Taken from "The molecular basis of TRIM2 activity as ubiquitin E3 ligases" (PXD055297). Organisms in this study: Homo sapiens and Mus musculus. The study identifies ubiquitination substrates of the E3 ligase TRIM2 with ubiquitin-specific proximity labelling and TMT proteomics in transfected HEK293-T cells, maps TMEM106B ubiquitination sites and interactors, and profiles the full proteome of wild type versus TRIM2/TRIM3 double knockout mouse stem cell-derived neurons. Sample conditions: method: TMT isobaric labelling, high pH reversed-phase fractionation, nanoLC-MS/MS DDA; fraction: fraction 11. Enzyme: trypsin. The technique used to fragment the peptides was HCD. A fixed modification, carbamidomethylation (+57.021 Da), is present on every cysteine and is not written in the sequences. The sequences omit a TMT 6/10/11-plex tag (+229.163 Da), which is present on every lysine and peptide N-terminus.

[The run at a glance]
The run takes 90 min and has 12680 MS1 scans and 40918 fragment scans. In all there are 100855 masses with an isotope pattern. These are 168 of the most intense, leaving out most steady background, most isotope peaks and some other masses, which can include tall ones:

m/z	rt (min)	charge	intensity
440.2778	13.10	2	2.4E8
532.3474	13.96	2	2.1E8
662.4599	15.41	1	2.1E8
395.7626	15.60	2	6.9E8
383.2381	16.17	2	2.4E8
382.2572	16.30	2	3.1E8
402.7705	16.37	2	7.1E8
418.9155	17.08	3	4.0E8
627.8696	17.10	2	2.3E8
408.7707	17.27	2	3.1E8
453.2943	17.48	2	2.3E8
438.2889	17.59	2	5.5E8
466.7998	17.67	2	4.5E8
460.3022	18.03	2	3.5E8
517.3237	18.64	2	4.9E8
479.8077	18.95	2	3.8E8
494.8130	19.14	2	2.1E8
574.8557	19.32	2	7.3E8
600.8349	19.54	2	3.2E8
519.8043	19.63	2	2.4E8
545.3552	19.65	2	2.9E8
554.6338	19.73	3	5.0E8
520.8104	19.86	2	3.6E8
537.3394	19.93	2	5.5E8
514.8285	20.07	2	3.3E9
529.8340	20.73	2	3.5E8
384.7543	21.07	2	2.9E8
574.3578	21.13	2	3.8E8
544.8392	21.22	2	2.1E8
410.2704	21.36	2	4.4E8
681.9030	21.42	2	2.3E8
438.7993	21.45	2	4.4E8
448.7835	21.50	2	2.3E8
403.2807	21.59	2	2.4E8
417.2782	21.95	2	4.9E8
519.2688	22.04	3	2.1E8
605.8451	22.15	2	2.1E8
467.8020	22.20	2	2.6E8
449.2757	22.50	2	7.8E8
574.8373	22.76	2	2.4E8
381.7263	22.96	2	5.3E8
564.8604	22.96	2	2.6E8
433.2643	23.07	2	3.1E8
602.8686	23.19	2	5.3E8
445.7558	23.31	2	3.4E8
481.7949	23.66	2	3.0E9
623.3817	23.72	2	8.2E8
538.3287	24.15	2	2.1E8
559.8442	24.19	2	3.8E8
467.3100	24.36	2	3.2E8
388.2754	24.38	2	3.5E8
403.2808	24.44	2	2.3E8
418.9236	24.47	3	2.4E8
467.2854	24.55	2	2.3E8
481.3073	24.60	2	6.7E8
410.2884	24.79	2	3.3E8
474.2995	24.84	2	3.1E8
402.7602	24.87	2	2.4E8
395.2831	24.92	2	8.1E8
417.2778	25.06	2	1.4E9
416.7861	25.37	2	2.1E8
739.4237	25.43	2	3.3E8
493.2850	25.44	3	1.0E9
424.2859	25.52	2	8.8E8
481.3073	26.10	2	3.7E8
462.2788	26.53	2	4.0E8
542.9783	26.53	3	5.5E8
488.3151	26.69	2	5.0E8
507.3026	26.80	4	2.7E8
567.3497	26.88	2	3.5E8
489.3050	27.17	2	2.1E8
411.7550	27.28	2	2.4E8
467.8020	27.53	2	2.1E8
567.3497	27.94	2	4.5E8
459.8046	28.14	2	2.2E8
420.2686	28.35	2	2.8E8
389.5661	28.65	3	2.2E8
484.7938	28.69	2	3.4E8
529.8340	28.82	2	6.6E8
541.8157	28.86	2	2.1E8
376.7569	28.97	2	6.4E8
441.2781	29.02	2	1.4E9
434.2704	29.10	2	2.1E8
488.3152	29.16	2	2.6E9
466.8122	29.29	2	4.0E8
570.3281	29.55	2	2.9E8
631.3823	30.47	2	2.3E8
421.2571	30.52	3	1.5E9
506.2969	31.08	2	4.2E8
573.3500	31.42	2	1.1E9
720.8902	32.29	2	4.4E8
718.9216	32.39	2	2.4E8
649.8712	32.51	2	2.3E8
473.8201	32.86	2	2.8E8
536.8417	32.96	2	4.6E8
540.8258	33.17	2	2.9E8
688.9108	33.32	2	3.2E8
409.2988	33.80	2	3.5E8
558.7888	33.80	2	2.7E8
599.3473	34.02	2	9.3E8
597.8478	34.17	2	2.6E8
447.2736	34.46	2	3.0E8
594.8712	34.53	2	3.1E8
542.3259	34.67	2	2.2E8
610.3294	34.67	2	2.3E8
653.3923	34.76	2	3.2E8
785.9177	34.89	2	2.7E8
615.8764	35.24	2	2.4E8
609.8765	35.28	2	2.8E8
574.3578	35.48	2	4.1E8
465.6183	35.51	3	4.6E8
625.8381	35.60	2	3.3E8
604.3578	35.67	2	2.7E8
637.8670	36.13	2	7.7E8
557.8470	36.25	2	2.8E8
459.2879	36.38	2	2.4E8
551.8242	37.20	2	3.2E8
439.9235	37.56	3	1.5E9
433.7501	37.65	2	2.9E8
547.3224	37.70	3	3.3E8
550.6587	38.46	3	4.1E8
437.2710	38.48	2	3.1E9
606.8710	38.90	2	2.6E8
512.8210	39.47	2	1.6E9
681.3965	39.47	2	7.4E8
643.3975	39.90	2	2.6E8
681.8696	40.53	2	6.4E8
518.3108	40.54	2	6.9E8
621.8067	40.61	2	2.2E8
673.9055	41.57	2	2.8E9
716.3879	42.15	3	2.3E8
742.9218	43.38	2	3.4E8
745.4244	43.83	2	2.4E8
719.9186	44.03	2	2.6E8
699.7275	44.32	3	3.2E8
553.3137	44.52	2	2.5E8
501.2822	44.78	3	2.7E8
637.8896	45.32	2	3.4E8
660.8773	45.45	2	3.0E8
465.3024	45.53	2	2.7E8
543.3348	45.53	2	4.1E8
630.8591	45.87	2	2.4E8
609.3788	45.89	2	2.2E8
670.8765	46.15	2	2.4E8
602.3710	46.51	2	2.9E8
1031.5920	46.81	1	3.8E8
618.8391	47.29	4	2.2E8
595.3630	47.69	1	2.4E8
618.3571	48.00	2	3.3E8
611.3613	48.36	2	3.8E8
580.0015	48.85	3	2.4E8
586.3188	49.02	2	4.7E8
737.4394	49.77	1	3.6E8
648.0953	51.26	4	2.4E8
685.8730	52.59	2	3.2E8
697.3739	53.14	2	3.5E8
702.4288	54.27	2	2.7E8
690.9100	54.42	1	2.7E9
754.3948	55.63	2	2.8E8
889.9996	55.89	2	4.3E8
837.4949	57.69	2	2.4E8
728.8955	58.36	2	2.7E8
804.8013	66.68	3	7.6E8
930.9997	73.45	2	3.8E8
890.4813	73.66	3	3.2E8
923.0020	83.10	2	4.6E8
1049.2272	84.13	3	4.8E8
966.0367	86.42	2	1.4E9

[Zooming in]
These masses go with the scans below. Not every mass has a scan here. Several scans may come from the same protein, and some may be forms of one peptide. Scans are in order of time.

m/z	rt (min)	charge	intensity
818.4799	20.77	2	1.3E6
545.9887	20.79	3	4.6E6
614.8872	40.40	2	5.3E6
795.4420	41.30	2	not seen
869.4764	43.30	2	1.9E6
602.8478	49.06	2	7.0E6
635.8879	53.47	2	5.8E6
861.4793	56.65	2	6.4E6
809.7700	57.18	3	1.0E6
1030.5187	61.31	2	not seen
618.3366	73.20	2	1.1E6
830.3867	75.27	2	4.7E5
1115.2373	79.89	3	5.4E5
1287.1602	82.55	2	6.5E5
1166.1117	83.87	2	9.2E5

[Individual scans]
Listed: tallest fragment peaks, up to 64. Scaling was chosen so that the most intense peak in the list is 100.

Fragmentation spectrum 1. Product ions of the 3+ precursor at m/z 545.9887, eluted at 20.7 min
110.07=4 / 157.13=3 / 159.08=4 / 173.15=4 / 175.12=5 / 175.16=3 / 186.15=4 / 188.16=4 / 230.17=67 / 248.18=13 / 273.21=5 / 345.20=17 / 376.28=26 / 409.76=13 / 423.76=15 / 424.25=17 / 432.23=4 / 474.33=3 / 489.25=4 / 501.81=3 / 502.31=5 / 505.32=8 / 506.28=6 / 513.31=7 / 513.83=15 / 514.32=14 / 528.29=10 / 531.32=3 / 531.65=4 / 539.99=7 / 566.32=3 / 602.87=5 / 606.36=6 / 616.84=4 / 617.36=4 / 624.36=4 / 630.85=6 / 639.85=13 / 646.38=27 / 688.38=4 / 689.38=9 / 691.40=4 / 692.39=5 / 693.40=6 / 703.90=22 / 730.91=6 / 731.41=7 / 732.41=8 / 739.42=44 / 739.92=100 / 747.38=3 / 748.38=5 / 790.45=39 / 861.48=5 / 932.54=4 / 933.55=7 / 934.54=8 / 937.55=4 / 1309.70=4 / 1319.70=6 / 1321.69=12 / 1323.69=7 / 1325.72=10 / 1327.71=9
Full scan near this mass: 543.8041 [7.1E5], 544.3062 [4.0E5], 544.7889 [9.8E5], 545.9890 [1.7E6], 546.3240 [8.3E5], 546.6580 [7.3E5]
Annotated peaks: intact tag = 230.17 | b1 = 345.20 | y1 = 376.28 | b4^2 = 423.76 | b2 = 432.23 | b3 = 489.25 | y2 = 505.32 | precursor-H2O^3 = 539.99 | b7^2 = 566.32 | y7^2 = 602.87 | y3 = 606.36 | b8^2 = 630.85 | y8^2 = 646.38 | y4 = 693.40 | y5 = 790.45
Peptide matches:
#1 DSGKPSTEK (99%)
Source protein: Nipped-B-like protein (Nipbl, Q6KCD5)

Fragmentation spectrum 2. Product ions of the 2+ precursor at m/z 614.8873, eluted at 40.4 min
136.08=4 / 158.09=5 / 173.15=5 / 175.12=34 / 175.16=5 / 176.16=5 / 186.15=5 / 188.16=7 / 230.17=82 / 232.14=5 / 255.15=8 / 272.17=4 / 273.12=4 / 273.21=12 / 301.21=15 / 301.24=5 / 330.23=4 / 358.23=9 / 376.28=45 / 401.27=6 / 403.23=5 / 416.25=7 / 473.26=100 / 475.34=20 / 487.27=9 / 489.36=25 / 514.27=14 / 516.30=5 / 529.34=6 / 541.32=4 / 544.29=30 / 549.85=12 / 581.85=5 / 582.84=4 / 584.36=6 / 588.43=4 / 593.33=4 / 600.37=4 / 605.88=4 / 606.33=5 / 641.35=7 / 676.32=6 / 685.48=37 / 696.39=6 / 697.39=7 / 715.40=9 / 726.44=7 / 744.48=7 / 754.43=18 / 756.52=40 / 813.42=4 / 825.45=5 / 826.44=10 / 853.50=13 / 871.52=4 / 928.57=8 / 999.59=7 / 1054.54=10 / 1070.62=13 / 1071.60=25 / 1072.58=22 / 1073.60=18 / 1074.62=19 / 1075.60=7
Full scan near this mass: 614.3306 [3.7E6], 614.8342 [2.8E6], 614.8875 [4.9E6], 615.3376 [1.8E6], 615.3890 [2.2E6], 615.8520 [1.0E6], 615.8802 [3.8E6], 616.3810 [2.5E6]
Annotated peaks: intact tag = 230.17 | a1 = 273.21 | b1 = 301.21 | a2 = 330.23 | b2 = 358.23 | y1 = 376.28 | b3 = 473.26 | y2 = 475.34 | a4 = 516.30 | b4 = 544.29 | y3 = 588.43 | precursor-H2O^2 = 605.88 | b5 = 641.35 | y4 = 685.48 | a6 = 726.44 | b6 = 754.43 | y5 = 756.52 | b7 = 853.50 | y7 = 928.57
Peptide matches:
#1 AGDAPLVK (99%)
Source protein: Protocadherin-9 (PCDH9, Q9HC56, Homo sapiens)

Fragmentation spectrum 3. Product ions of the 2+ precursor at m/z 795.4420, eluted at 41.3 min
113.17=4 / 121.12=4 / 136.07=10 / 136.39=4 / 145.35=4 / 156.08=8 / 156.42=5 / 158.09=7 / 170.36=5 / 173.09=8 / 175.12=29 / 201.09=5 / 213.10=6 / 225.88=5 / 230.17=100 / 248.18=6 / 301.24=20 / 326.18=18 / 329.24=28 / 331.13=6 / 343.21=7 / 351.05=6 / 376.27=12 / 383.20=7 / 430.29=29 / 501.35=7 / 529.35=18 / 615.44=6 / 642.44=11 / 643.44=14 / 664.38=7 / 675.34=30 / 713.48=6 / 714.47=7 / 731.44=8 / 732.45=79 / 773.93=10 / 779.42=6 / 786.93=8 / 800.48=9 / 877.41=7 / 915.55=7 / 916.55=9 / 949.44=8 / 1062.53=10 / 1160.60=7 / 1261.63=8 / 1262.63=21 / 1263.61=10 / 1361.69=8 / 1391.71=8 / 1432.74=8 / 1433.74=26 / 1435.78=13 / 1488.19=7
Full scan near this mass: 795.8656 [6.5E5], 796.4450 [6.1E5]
Annotated peaks: y1-NH3 = 158.09 | y1 = 175.12 | intact tag = 230.17 | a1 = 301.24 | y3-NH3 = 326.18 | b1 = 329.24 | y3 = 343.21 | b2 = 430.29 | a3 = 501.35 | b3 = 529.35 | b4 = 642.44 | y7 = 675.34 | b5 = 713.48 | y9 = 877.41 | y13 = 1261.63
Peptide matches:
#1 VTVLASDGSSTPAR (99%)
Source protein: Protocadherin-9 (PCDH9, Q9HC56, Homo sapiens)

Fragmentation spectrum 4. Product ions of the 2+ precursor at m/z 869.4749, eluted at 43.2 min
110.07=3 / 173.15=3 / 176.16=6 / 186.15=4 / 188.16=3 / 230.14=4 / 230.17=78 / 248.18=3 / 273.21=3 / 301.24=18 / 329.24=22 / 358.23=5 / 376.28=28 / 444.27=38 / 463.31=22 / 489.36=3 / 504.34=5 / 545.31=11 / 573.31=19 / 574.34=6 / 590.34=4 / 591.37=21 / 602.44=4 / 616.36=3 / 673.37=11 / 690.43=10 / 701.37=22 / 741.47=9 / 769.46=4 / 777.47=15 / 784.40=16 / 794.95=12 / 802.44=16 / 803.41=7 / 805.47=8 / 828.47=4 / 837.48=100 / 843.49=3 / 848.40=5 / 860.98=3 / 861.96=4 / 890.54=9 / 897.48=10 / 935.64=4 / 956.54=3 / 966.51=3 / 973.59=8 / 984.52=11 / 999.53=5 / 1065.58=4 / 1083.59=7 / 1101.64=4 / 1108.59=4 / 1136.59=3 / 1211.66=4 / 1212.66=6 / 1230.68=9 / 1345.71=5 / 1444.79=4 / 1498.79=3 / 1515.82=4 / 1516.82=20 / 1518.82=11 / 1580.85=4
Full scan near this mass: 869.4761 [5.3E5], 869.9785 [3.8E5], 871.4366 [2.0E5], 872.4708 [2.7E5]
Annotated peaks: intact tag = 230.17 | a1 = 301.24 | b1 = 329.24 | y1 = 376.28 | b2 = 444.27 | y2 = 463.31 | a3 = 545.31 | b3 = 573.31 | y3-NH3 = 574.34 | y3 = 591.37 | a4 = 673.37 | y4 = 690.43 | b4 = 701.37 | y5 = 777.47 | b5-CH4SO = 784.40 | precursor-CH4SO^2 = 837.48 | b5 = 848.40 | y6 = 890.54 | b6-CH4SO = 897.48 | y7-CH4SO = 973.59 | b7-CH4SO = 984.52 | b8-CH4SO = 1083.59 | y9-CH4SO = 1230.68 | y10-CH4SO = 1345.71
Peptide matches:
#1 VDEQM[Oxidation]LSVQSK (99%)
Source protein: Tubulin beta-4A chain (Tubb4a, Q9D6F9)

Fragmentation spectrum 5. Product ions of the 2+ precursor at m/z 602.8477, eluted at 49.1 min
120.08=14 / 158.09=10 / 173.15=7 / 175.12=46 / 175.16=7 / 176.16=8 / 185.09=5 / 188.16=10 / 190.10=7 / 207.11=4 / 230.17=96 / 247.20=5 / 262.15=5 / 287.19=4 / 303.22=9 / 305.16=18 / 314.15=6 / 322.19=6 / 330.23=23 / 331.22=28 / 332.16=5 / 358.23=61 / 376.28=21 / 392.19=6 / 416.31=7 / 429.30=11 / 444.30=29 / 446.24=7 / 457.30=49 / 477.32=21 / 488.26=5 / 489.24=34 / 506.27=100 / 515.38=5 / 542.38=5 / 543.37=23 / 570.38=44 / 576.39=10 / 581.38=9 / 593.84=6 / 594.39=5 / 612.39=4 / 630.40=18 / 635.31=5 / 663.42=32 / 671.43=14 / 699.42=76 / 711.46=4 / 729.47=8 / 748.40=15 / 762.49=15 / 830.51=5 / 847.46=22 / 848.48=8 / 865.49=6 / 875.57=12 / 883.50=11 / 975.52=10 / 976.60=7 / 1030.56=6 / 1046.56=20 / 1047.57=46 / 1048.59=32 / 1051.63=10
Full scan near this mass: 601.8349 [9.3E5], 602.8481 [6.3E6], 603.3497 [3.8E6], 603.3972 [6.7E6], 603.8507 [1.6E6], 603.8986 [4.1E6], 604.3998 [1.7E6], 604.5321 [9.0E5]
Annotated peaks: F immonium = 120.08 | y1-NH3 = 158.09 | y1 = 175.12 | int(PS) = 185.09 | intact tag = 230.17 | y2-NH3 = 305.16 | int(PSF-H2O) = 314.15 | y2 = 322.19 | a1 = 330.23 | int(PSF) = 332.16 | b1 = 358.23 | y3-NH3 = 392.19 | a2 = 429.30 | b2 = 457.30 | y4-H2O = 488.26 | y4-NH3 = 489.24 | y4 = 506.27 | a3 = 542.38 | b3 = 570.38 | precursor-H2O^2 = 593.84 | y5 = 635.31 | a4 = 671.43 | b4 = 699.42 | y6 = 748.40 | y7 = 847.46 | b6-H2O = 865.49 | b6 = 883.50 | b7 = 1030.56
Peptide matches:
#1 QVLEPSFR (99%)
Source protein: Elongation factor 1-gamma (Eef1g, Q9D8N0)
Probably mixed in: TLVSVTK [z=2] - y1 = 376.28 | b2 = 444.30 | y2 = 477.32 | b3 = 543.37 | y3 = 576.39 | b4 = 630.40 | y4 = 663.42 | b5 = 729.47 | y5 = 762.49 | y6 = 875.57

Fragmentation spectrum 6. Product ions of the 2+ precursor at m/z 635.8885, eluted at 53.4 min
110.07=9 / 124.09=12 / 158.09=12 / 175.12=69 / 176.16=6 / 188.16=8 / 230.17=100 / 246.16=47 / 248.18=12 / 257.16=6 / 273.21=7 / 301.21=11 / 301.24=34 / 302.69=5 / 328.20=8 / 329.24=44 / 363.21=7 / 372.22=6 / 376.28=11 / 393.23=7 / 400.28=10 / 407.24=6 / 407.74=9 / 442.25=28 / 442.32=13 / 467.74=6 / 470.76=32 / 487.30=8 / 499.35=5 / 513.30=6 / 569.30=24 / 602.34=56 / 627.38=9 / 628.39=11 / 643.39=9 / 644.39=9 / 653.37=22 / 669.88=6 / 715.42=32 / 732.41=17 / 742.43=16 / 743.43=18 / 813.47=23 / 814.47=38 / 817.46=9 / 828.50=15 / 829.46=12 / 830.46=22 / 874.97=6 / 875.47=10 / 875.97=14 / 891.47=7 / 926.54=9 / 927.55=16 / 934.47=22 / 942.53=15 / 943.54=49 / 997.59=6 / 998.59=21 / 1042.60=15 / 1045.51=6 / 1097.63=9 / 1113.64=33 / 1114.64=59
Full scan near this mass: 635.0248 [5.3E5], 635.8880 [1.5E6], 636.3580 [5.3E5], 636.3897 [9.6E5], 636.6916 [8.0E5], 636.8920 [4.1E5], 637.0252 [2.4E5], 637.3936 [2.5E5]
Annotated peaks: y1-NH3 = 158.09 | y1 = 175.12 | intact tag = 230.17 | y2-NH3 = 257.16 | a1 = 301.24 | y3-NH3 = 328.20 | b1 = 329.24 | b2 = 442.32 | b3 = 499.35 | precursor-NH3^2 = 627.38 | b4 = 628.39 | y6 = 643.39 | b5 = 742.43 | b6 = 813.47 | y8 = 829.46 | b7 = 926.54 | y9 = 942.53 | b8 = 997.59
Peptide matches:
#1 VLGENAIAVR (99%)
Source protein: Nipped-B-like protein (Nipbl, Q6KCD5)

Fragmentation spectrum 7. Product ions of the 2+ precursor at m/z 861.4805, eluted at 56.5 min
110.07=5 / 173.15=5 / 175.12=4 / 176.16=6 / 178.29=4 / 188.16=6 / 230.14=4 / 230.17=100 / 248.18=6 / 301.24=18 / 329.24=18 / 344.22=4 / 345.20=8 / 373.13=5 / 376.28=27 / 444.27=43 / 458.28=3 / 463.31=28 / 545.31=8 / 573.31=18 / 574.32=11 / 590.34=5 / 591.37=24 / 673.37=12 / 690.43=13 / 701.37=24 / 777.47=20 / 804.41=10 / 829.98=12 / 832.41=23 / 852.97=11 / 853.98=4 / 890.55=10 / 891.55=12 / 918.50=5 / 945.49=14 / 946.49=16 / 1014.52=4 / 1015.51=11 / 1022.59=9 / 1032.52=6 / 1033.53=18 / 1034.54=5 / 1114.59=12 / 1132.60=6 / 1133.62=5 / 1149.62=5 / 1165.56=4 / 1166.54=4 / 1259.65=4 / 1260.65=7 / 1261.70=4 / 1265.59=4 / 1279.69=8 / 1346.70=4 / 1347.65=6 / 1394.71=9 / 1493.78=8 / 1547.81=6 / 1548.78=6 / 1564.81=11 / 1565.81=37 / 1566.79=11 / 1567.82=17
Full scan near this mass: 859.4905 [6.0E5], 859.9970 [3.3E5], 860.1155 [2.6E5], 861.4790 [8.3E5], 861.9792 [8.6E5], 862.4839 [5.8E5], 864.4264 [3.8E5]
Relative to scan 4, the neutral mass is about 15.99 Da lighter. Recurring here: scan 4's b3, b4, y1, y2, y3, y4, y5 and y6. Moved by the same mass: that scan's b5 to 832.41.
Annotated peaks: intact tag = 230.17 | a1 = 301.24 | b1 = 329.24 | int(DEQ) = 373.13 | y1 = 376.28 | b2 = 444.27 | y2 = 463.31 | a3 = 545.31 | b3 = 573.31 | y3 = 591.37 | a4 = 673.37 | y4 = 690.43 | b4 = 701.37 | y5 = 777.47 | a5 = 804.41 | b5 = 832.41 | precursor-NH3^2 = 852.97 | y6 = 890.55 | b6 = 945.49 | b6 13C = 946.49 | b7-H2O = 1014.52 | b7 = 1032.52 | b9 = 1259.65
Peptide matches:
#1 VDEQMLSVQSK (99%)
Source protein: Tubulin beta-4A chain (Tubb4a, Q9D6F9)

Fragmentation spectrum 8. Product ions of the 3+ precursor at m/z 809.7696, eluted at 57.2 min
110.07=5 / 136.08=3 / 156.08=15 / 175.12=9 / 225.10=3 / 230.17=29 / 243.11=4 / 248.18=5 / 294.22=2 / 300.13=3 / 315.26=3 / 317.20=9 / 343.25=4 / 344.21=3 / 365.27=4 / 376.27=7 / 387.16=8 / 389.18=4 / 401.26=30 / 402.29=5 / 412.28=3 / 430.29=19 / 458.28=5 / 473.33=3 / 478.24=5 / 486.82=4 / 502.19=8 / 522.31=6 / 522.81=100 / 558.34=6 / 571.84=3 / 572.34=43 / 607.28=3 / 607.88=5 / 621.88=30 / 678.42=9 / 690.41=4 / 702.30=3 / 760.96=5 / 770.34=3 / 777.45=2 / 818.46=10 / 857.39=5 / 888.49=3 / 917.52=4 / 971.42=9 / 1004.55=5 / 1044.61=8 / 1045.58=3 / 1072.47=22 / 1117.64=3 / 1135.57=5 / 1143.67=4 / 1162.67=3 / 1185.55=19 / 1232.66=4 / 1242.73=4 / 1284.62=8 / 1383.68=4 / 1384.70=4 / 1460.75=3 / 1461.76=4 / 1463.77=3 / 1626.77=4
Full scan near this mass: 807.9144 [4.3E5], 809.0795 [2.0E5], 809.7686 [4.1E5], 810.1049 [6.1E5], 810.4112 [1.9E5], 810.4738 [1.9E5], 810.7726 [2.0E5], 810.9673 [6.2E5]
Annotated peaks: Y immonium = 136.08 | y1 = 175.12 | intact tag = 230.17 | b1^2 = 294.22 | b3^2 = 401.26 | y4 = 478.24 | b5^2 = 522.81 | b6^2 = 572.34 | y5 = 607.28 | b7^2 = 621.88 | b8^2 = 678.42 | y6 = 770.34 | b10-NH3^2 = 777.45 | y7 = 857.39 | y8 = 971.42 | b5 = 1044.61 | y9 = 1072.47 | b6 = 1143.67 | y10 = 1185.55 | b7 = 1242.73 | y11 = 1284.62 | y12 = 1383.68 | y12 13C = 1384.70 | y14 = 1626.77
Peptide matches:
#1 KVDQDVVITNSYETAMR (99%)
Source protein: Nipped-B-like protein (Nipbl, Q6KCD5)

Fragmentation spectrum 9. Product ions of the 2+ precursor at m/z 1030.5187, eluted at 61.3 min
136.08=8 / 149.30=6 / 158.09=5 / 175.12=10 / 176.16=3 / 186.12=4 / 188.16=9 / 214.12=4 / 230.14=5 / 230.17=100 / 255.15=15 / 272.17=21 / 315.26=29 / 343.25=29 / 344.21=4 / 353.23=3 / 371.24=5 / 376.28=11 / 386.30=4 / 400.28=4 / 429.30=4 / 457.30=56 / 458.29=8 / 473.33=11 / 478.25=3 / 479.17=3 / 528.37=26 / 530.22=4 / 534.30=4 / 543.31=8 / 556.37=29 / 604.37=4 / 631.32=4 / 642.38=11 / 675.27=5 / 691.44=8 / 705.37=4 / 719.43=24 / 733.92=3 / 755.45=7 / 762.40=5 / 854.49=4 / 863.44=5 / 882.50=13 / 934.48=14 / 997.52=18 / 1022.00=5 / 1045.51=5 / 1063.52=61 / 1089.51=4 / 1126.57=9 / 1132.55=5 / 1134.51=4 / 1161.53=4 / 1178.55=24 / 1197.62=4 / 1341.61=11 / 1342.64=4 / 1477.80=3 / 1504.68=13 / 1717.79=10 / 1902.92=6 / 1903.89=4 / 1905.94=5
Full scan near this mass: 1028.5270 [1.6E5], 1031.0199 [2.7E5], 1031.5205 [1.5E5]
Annotated peaks: Y immonium = 136.08 | y1-NH3 = 158.09 | y1 = 175.12 | int(NV-CO) = 186.12 | int(NV) = 214.12 | intact tag = 230.17 | y2-NH3 = 255.15 | y2 = 272.17 | a1 = 315.26 | b1 = 343.25 | y3-H2O = 353.23 | y3 = 371.24 | a2 = 429.30 | b2 = 457.30 | a3 = 528.37 | y4 = 534.30 | b3 = 556.37 | y5-NH3 = 631.32 | a4 = 691.44 | y6 = 705.37 | b4 = 719.43 | y7 = 762.40 | y8 = 863.44 | b5 = 882.50 | y9 = 934.48 | b6 = 997.52 | precursor-NH3^2 = 1022.00 | y10-H2O = 1045.51 | y10 = 1063.52 | b7 = 1126.57 | y11-NH3 = 1161.53 | y11 = 1178.55 | b8 = 1197.62 | y12 = 1341.61 | y13 = 1504.68 | y15 = 1717.79
Peptide matches:
#1 INVYYN[Deamidated]EATGGNYVPR (99%)
Source protein: Tubulin beta-4A chain (Tubb4a, Q9D6F9)

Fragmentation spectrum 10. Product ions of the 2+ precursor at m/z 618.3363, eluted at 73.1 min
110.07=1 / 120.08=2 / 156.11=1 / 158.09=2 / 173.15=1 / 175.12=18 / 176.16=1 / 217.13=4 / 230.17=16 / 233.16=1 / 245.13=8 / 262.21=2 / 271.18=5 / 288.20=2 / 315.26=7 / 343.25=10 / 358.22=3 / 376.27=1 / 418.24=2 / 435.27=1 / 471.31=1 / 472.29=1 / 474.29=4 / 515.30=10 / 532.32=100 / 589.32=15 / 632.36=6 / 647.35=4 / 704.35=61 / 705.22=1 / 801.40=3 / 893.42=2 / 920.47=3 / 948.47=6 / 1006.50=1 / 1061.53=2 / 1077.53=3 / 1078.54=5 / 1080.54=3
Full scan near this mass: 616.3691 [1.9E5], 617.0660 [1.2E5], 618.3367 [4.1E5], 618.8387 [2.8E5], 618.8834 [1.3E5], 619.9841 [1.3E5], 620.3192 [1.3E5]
Annotated peaks: F immonium = 120.08 | y1-NH3 = 158.09 | y1 = 175.12 | int(PF-CO) = 217.13 | intact tag = 230.17 | int(PF) = 245.13 | y2-NH3 = 271.18 | y2 = 288.20 | a1 = 315.26 | b1 = 343.25 | y3-NH3 = 418.24 | y3 = 435.27 | b2 = 474.29 | y4-NH3 = 515.30 | y4 = 532.32 | b3 = 589.32 | y5 = 647.35 | b4 = 704.35 | b5 = 801.40 | y7 = 893.42 | a6 = 920.47 | b6 = 948.47
Peptide matches:
#1 IMDDPFIR (99%)
Source protein: COP9 signalosome complex subunit 2 (Cops2, P61202)

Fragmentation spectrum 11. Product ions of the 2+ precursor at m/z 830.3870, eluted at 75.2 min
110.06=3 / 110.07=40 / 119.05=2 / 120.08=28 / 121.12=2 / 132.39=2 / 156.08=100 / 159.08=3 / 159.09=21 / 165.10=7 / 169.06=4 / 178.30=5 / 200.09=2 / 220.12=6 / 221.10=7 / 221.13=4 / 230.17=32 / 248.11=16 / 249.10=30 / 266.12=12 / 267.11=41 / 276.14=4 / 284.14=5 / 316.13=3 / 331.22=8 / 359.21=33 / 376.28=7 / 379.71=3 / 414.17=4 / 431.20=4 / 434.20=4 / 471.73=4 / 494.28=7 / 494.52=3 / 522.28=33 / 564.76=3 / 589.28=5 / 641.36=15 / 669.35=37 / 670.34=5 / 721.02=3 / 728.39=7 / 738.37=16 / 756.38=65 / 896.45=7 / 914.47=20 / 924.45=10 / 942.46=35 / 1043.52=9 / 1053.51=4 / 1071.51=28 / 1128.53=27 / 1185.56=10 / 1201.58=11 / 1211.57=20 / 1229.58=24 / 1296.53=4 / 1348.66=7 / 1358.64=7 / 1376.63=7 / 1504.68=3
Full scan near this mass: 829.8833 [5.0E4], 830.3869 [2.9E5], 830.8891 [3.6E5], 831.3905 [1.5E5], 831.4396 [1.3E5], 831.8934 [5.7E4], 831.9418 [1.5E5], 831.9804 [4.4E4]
Annotated peaks: H immonium = 110.07 | F immonium = 120.08 | y1 = 156.08 | int(GT) = 159.08 | W immonium = 159.09 | intact tag = 230.17 | y2-H2O = 266.12 | y2-NH3 = 267.11 | int(FQ) = 276.14 | y2 = 284.14 | int(WE) = 316.13 | a1 = 331.22 | b1 = 359.21 | y3-NH3 = 414.17 | y3 = 431.20 | a2 = 494.28 | b2 = 522.28 | y5 = 589.28 | a3 = 641.36 | b3 = 669.35 | a4 = 728.39 | b4-H2O = 738.37 | b4 = 756.38 | a5 = 914.47 | b5-H2O = 924.45 | b5 = 942.46 | a6 = 1043.52 | b6 = 1071.51 | b7 = 1128.53 | a8 = 1201.58 | b8-H2O = 1211.57 | b8 = 1229.58 | b9-H2O = 1358.64 | b9 = 1376.63 | b10 = 1504.68
Peptide matches:
#1 EYFSWEGTFQH (99%)
Source protein: Elongation factor 1-gamma (Eef1g, Q9D8N0)

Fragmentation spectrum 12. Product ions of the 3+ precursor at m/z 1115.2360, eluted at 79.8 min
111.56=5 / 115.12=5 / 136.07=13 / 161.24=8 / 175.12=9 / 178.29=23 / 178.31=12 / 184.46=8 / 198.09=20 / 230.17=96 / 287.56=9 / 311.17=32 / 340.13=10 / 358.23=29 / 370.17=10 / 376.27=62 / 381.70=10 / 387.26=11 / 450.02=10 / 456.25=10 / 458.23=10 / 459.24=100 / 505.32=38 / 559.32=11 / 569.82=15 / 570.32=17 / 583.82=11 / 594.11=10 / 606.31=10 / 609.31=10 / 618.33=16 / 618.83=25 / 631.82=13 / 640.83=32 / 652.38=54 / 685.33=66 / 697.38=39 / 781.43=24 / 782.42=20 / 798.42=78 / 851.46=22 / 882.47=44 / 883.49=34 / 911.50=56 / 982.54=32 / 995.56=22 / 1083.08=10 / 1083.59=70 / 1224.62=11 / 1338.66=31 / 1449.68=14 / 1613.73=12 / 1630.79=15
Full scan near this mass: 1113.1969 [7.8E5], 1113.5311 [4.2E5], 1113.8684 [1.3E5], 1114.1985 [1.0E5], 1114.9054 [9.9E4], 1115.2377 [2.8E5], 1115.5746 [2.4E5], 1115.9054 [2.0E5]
Annotated peaks: Y immonium = 136.07 | intact tag = 230.17 | y1 = 376.27 | b2 = 459.24 | y2 = 505.32 | y3 = 652.38 | b4 = 685.33 | y4 = 781.43 | b5 = 798.42 | y5 = 882.47 | b6 = 911.50 | b7 = 982.54 | y6 = 995.56 | y8 = 1224.62 | y9 = 1338.66
Peptide matches:
#1 NDPEILAM[Oxidation]TNLVSAYQNNDITEFEK (98%)
Source protein: COP9 signalosome complex subunit 2 (Cops2, P61202)

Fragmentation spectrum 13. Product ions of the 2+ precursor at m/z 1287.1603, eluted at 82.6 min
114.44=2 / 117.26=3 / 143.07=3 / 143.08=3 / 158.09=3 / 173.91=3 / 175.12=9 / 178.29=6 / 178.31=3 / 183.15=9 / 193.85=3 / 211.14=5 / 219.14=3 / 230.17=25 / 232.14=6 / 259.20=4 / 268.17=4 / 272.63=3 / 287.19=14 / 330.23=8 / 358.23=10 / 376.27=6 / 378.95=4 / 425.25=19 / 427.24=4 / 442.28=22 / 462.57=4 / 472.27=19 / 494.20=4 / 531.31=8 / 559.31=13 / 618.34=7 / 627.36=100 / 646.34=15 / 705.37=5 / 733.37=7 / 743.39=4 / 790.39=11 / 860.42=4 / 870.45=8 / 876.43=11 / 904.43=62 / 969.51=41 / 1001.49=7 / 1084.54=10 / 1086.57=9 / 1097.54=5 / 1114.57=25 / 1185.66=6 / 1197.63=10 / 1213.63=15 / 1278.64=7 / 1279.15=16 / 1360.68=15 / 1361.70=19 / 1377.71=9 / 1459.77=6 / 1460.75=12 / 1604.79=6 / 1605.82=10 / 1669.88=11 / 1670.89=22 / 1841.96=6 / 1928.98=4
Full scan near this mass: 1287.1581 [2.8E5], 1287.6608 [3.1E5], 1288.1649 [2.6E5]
Annotated peaks: y1-NH3 = 158.09 | y1 = 175.12 | int(PL-CO) = 183.15 | int(PL) = 211.14 | intact tag = 230.17 | y2 = 232.14 | a1 = 259.20 | int(PLG) = 268.17 | b1 = 287.19 | a2 = 330.23 | b2 = 358.23 | y4-NH3 = 425.25 | y4 = 442.28 | b3 = 472.27 | a4 = 531.31 | b4 = 559.31 | a5 = 618.34 | y6 = 627.36 | b5 = 646.34 | a6 = 705.37 | b6 = 733.37 | b7 = 790.39 | y9 = 870.45 | a8 = 876.43 | b8 = 904.43 | y10 = 969.51 | b9 = 1001.49 | y11 = 1084.54 | a10 = 1086.57 | b10-NH3 = 1097.54 | b10 = 1114.57 | y12 = 1197.63 | b11 = 1213.63 | precursor-NH3^2 = 1278.64 | y13 = 1360.68 | y14 = 1459.77 | b14 = 1604.79 | y16 = 1669.88 | b18-H2O = 1928.98
Peptide matches:
#1 GANSSSGNPLVYLDVGADGQPLGR (99%)
Source protein: Peptidyl-prolyl cis-trans isomerase F, mitochondrial (Ppif, Q99KR7)

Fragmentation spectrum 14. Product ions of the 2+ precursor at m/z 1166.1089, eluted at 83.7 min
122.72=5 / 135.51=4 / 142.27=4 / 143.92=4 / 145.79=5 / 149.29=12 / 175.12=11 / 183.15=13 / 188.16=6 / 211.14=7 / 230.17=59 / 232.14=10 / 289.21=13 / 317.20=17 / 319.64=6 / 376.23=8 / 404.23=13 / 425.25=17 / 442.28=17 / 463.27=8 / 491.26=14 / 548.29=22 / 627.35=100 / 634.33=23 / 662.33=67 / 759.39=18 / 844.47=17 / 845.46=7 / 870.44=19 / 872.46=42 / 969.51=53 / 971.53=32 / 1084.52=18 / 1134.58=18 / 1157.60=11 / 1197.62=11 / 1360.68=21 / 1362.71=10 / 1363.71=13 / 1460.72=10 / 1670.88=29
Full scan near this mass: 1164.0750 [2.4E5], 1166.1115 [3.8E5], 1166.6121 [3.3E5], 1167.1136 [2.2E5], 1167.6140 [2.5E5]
Compared with scan 13, the neutral mass is about 242.10 Da lighter. Shared peaks include scan 13's y2, y4, y6, y9, y10, y11, y12 and y13. Shifted by that mass: scan 13's b4 to 317.20 (b1 here), b5 to 404.23 (b2 here), b6 to 491.26 (b3 here), b7 to 548.29 (b4 here), b8 to 662.33 (b5 here).
Annotated peaks: y1 = 175.12 | int(PL-CO) = 183.15 | int(PL) = 211.14 | intact tag = 230.17 | y2 = 232.14 | a1 = 289.21 | b1 = 317.20 | a2 = 376.23 | b2 = 404.23 | y4-NH3 = 425.25 | y4 = 442.28 | a3 = 463.27 | b3 = 491.26 | b4 = 548.29 | y6 = 627.35 | a5 = 634.33 | b5 = 662.33 | b6 = 759.39 | a7 = 844.47 | y9 = 870.44 | b7 = 872.46 | y10 = 969.51 | b8 = 971.53 | y11 = 1084.52 | b9 = 1134.58 | precursor-NH3^2 = 1157.60 | y12 = 1197.62 | y13 = 1360.68 | b11 = 1362.71 | b11 13C = 1363.71
Peptide matches:
#1 SSSGNPLVYLDVGADGQPLGR (99%)
Source protein: Peptidyl-prolyl cis-trans isomerase F, mitochondrial (Ppif, Q99KR7)

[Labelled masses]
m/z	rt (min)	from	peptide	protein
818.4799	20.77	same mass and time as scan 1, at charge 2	DSGKPSTEK	Nipbl
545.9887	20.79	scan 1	DSGKPSTEK	Nipbl
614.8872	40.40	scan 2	AGDAPLVK	PCDH9
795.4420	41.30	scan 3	VTVLASDGSSTPAR	PCDH9
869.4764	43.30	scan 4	VDEQM[Oxidation]LSVQSK	Tubb4a
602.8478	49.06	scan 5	QVLEPSFR	Eef1g
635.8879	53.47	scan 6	VLGENAIAVR	Nipbl
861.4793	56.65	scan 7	VDEQMLSVQSK	Tubb4a
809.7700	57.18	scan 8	KVDQDVVITNSYETAMR	Nipbl
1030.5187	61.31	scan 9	INVYYN[Deamidated]EATGGNYVPR	Tubb4a
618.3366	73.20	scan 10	IMDDPFIR	Cops2
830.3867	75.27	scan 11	EYFSWEGTFQH	Eef1g
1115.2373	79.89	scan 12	NDPEILAM[Oxidation]TNLVSAYQNNDITEFEK	Cops2
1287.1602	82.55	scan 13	GANSSSGNPLVYLDVGADGQPLGR	Ppif
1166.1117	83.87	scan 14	SSSGNPLVYLDVGADGQPLGR	Ppif

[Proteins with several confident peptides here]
- Scans 1, 6 and 8: 3 peptides of Nipped-B-like protein (Nipbl, Q6KCD5). These scans cover residues 767-775, 1514-1530 and 1774-1783 of its 2798 residues.
- Scans 2 and 3: 2 peptides of Protocadherin-9 (PCDH9, Q9HC56, Homo sapiens). These scans cover residues 70-77 and 328-341 of its 1237 residues.
- Scans 4, 7 and 9: 2 peptides of Tubulin beta-4A chain (Tubb4a, Q9D6F9). These scans cover residues 47-62 and 326-336 of its 444 residues.
- Scans 5 and 11: 2 peptides of Elongation factor 1-gamma (Eef1g, Q9D8N0). These scans cover residues 174-181 and 415-425 of its 437 residues.
- Scans 10 and 12: 2 peptides of COP9 signalosome complex subunit 2 (Cops2, P61202). These scans cover residues 304-328 and 337-344 of its 443 residues.
- Scans 13 and 14: 2 peptides of Peptidyl-prolyl cis-trans isomerase F, mitochondrial (Ppif, Q99KR7). These scans cover residues 37-60 of its 206 residues.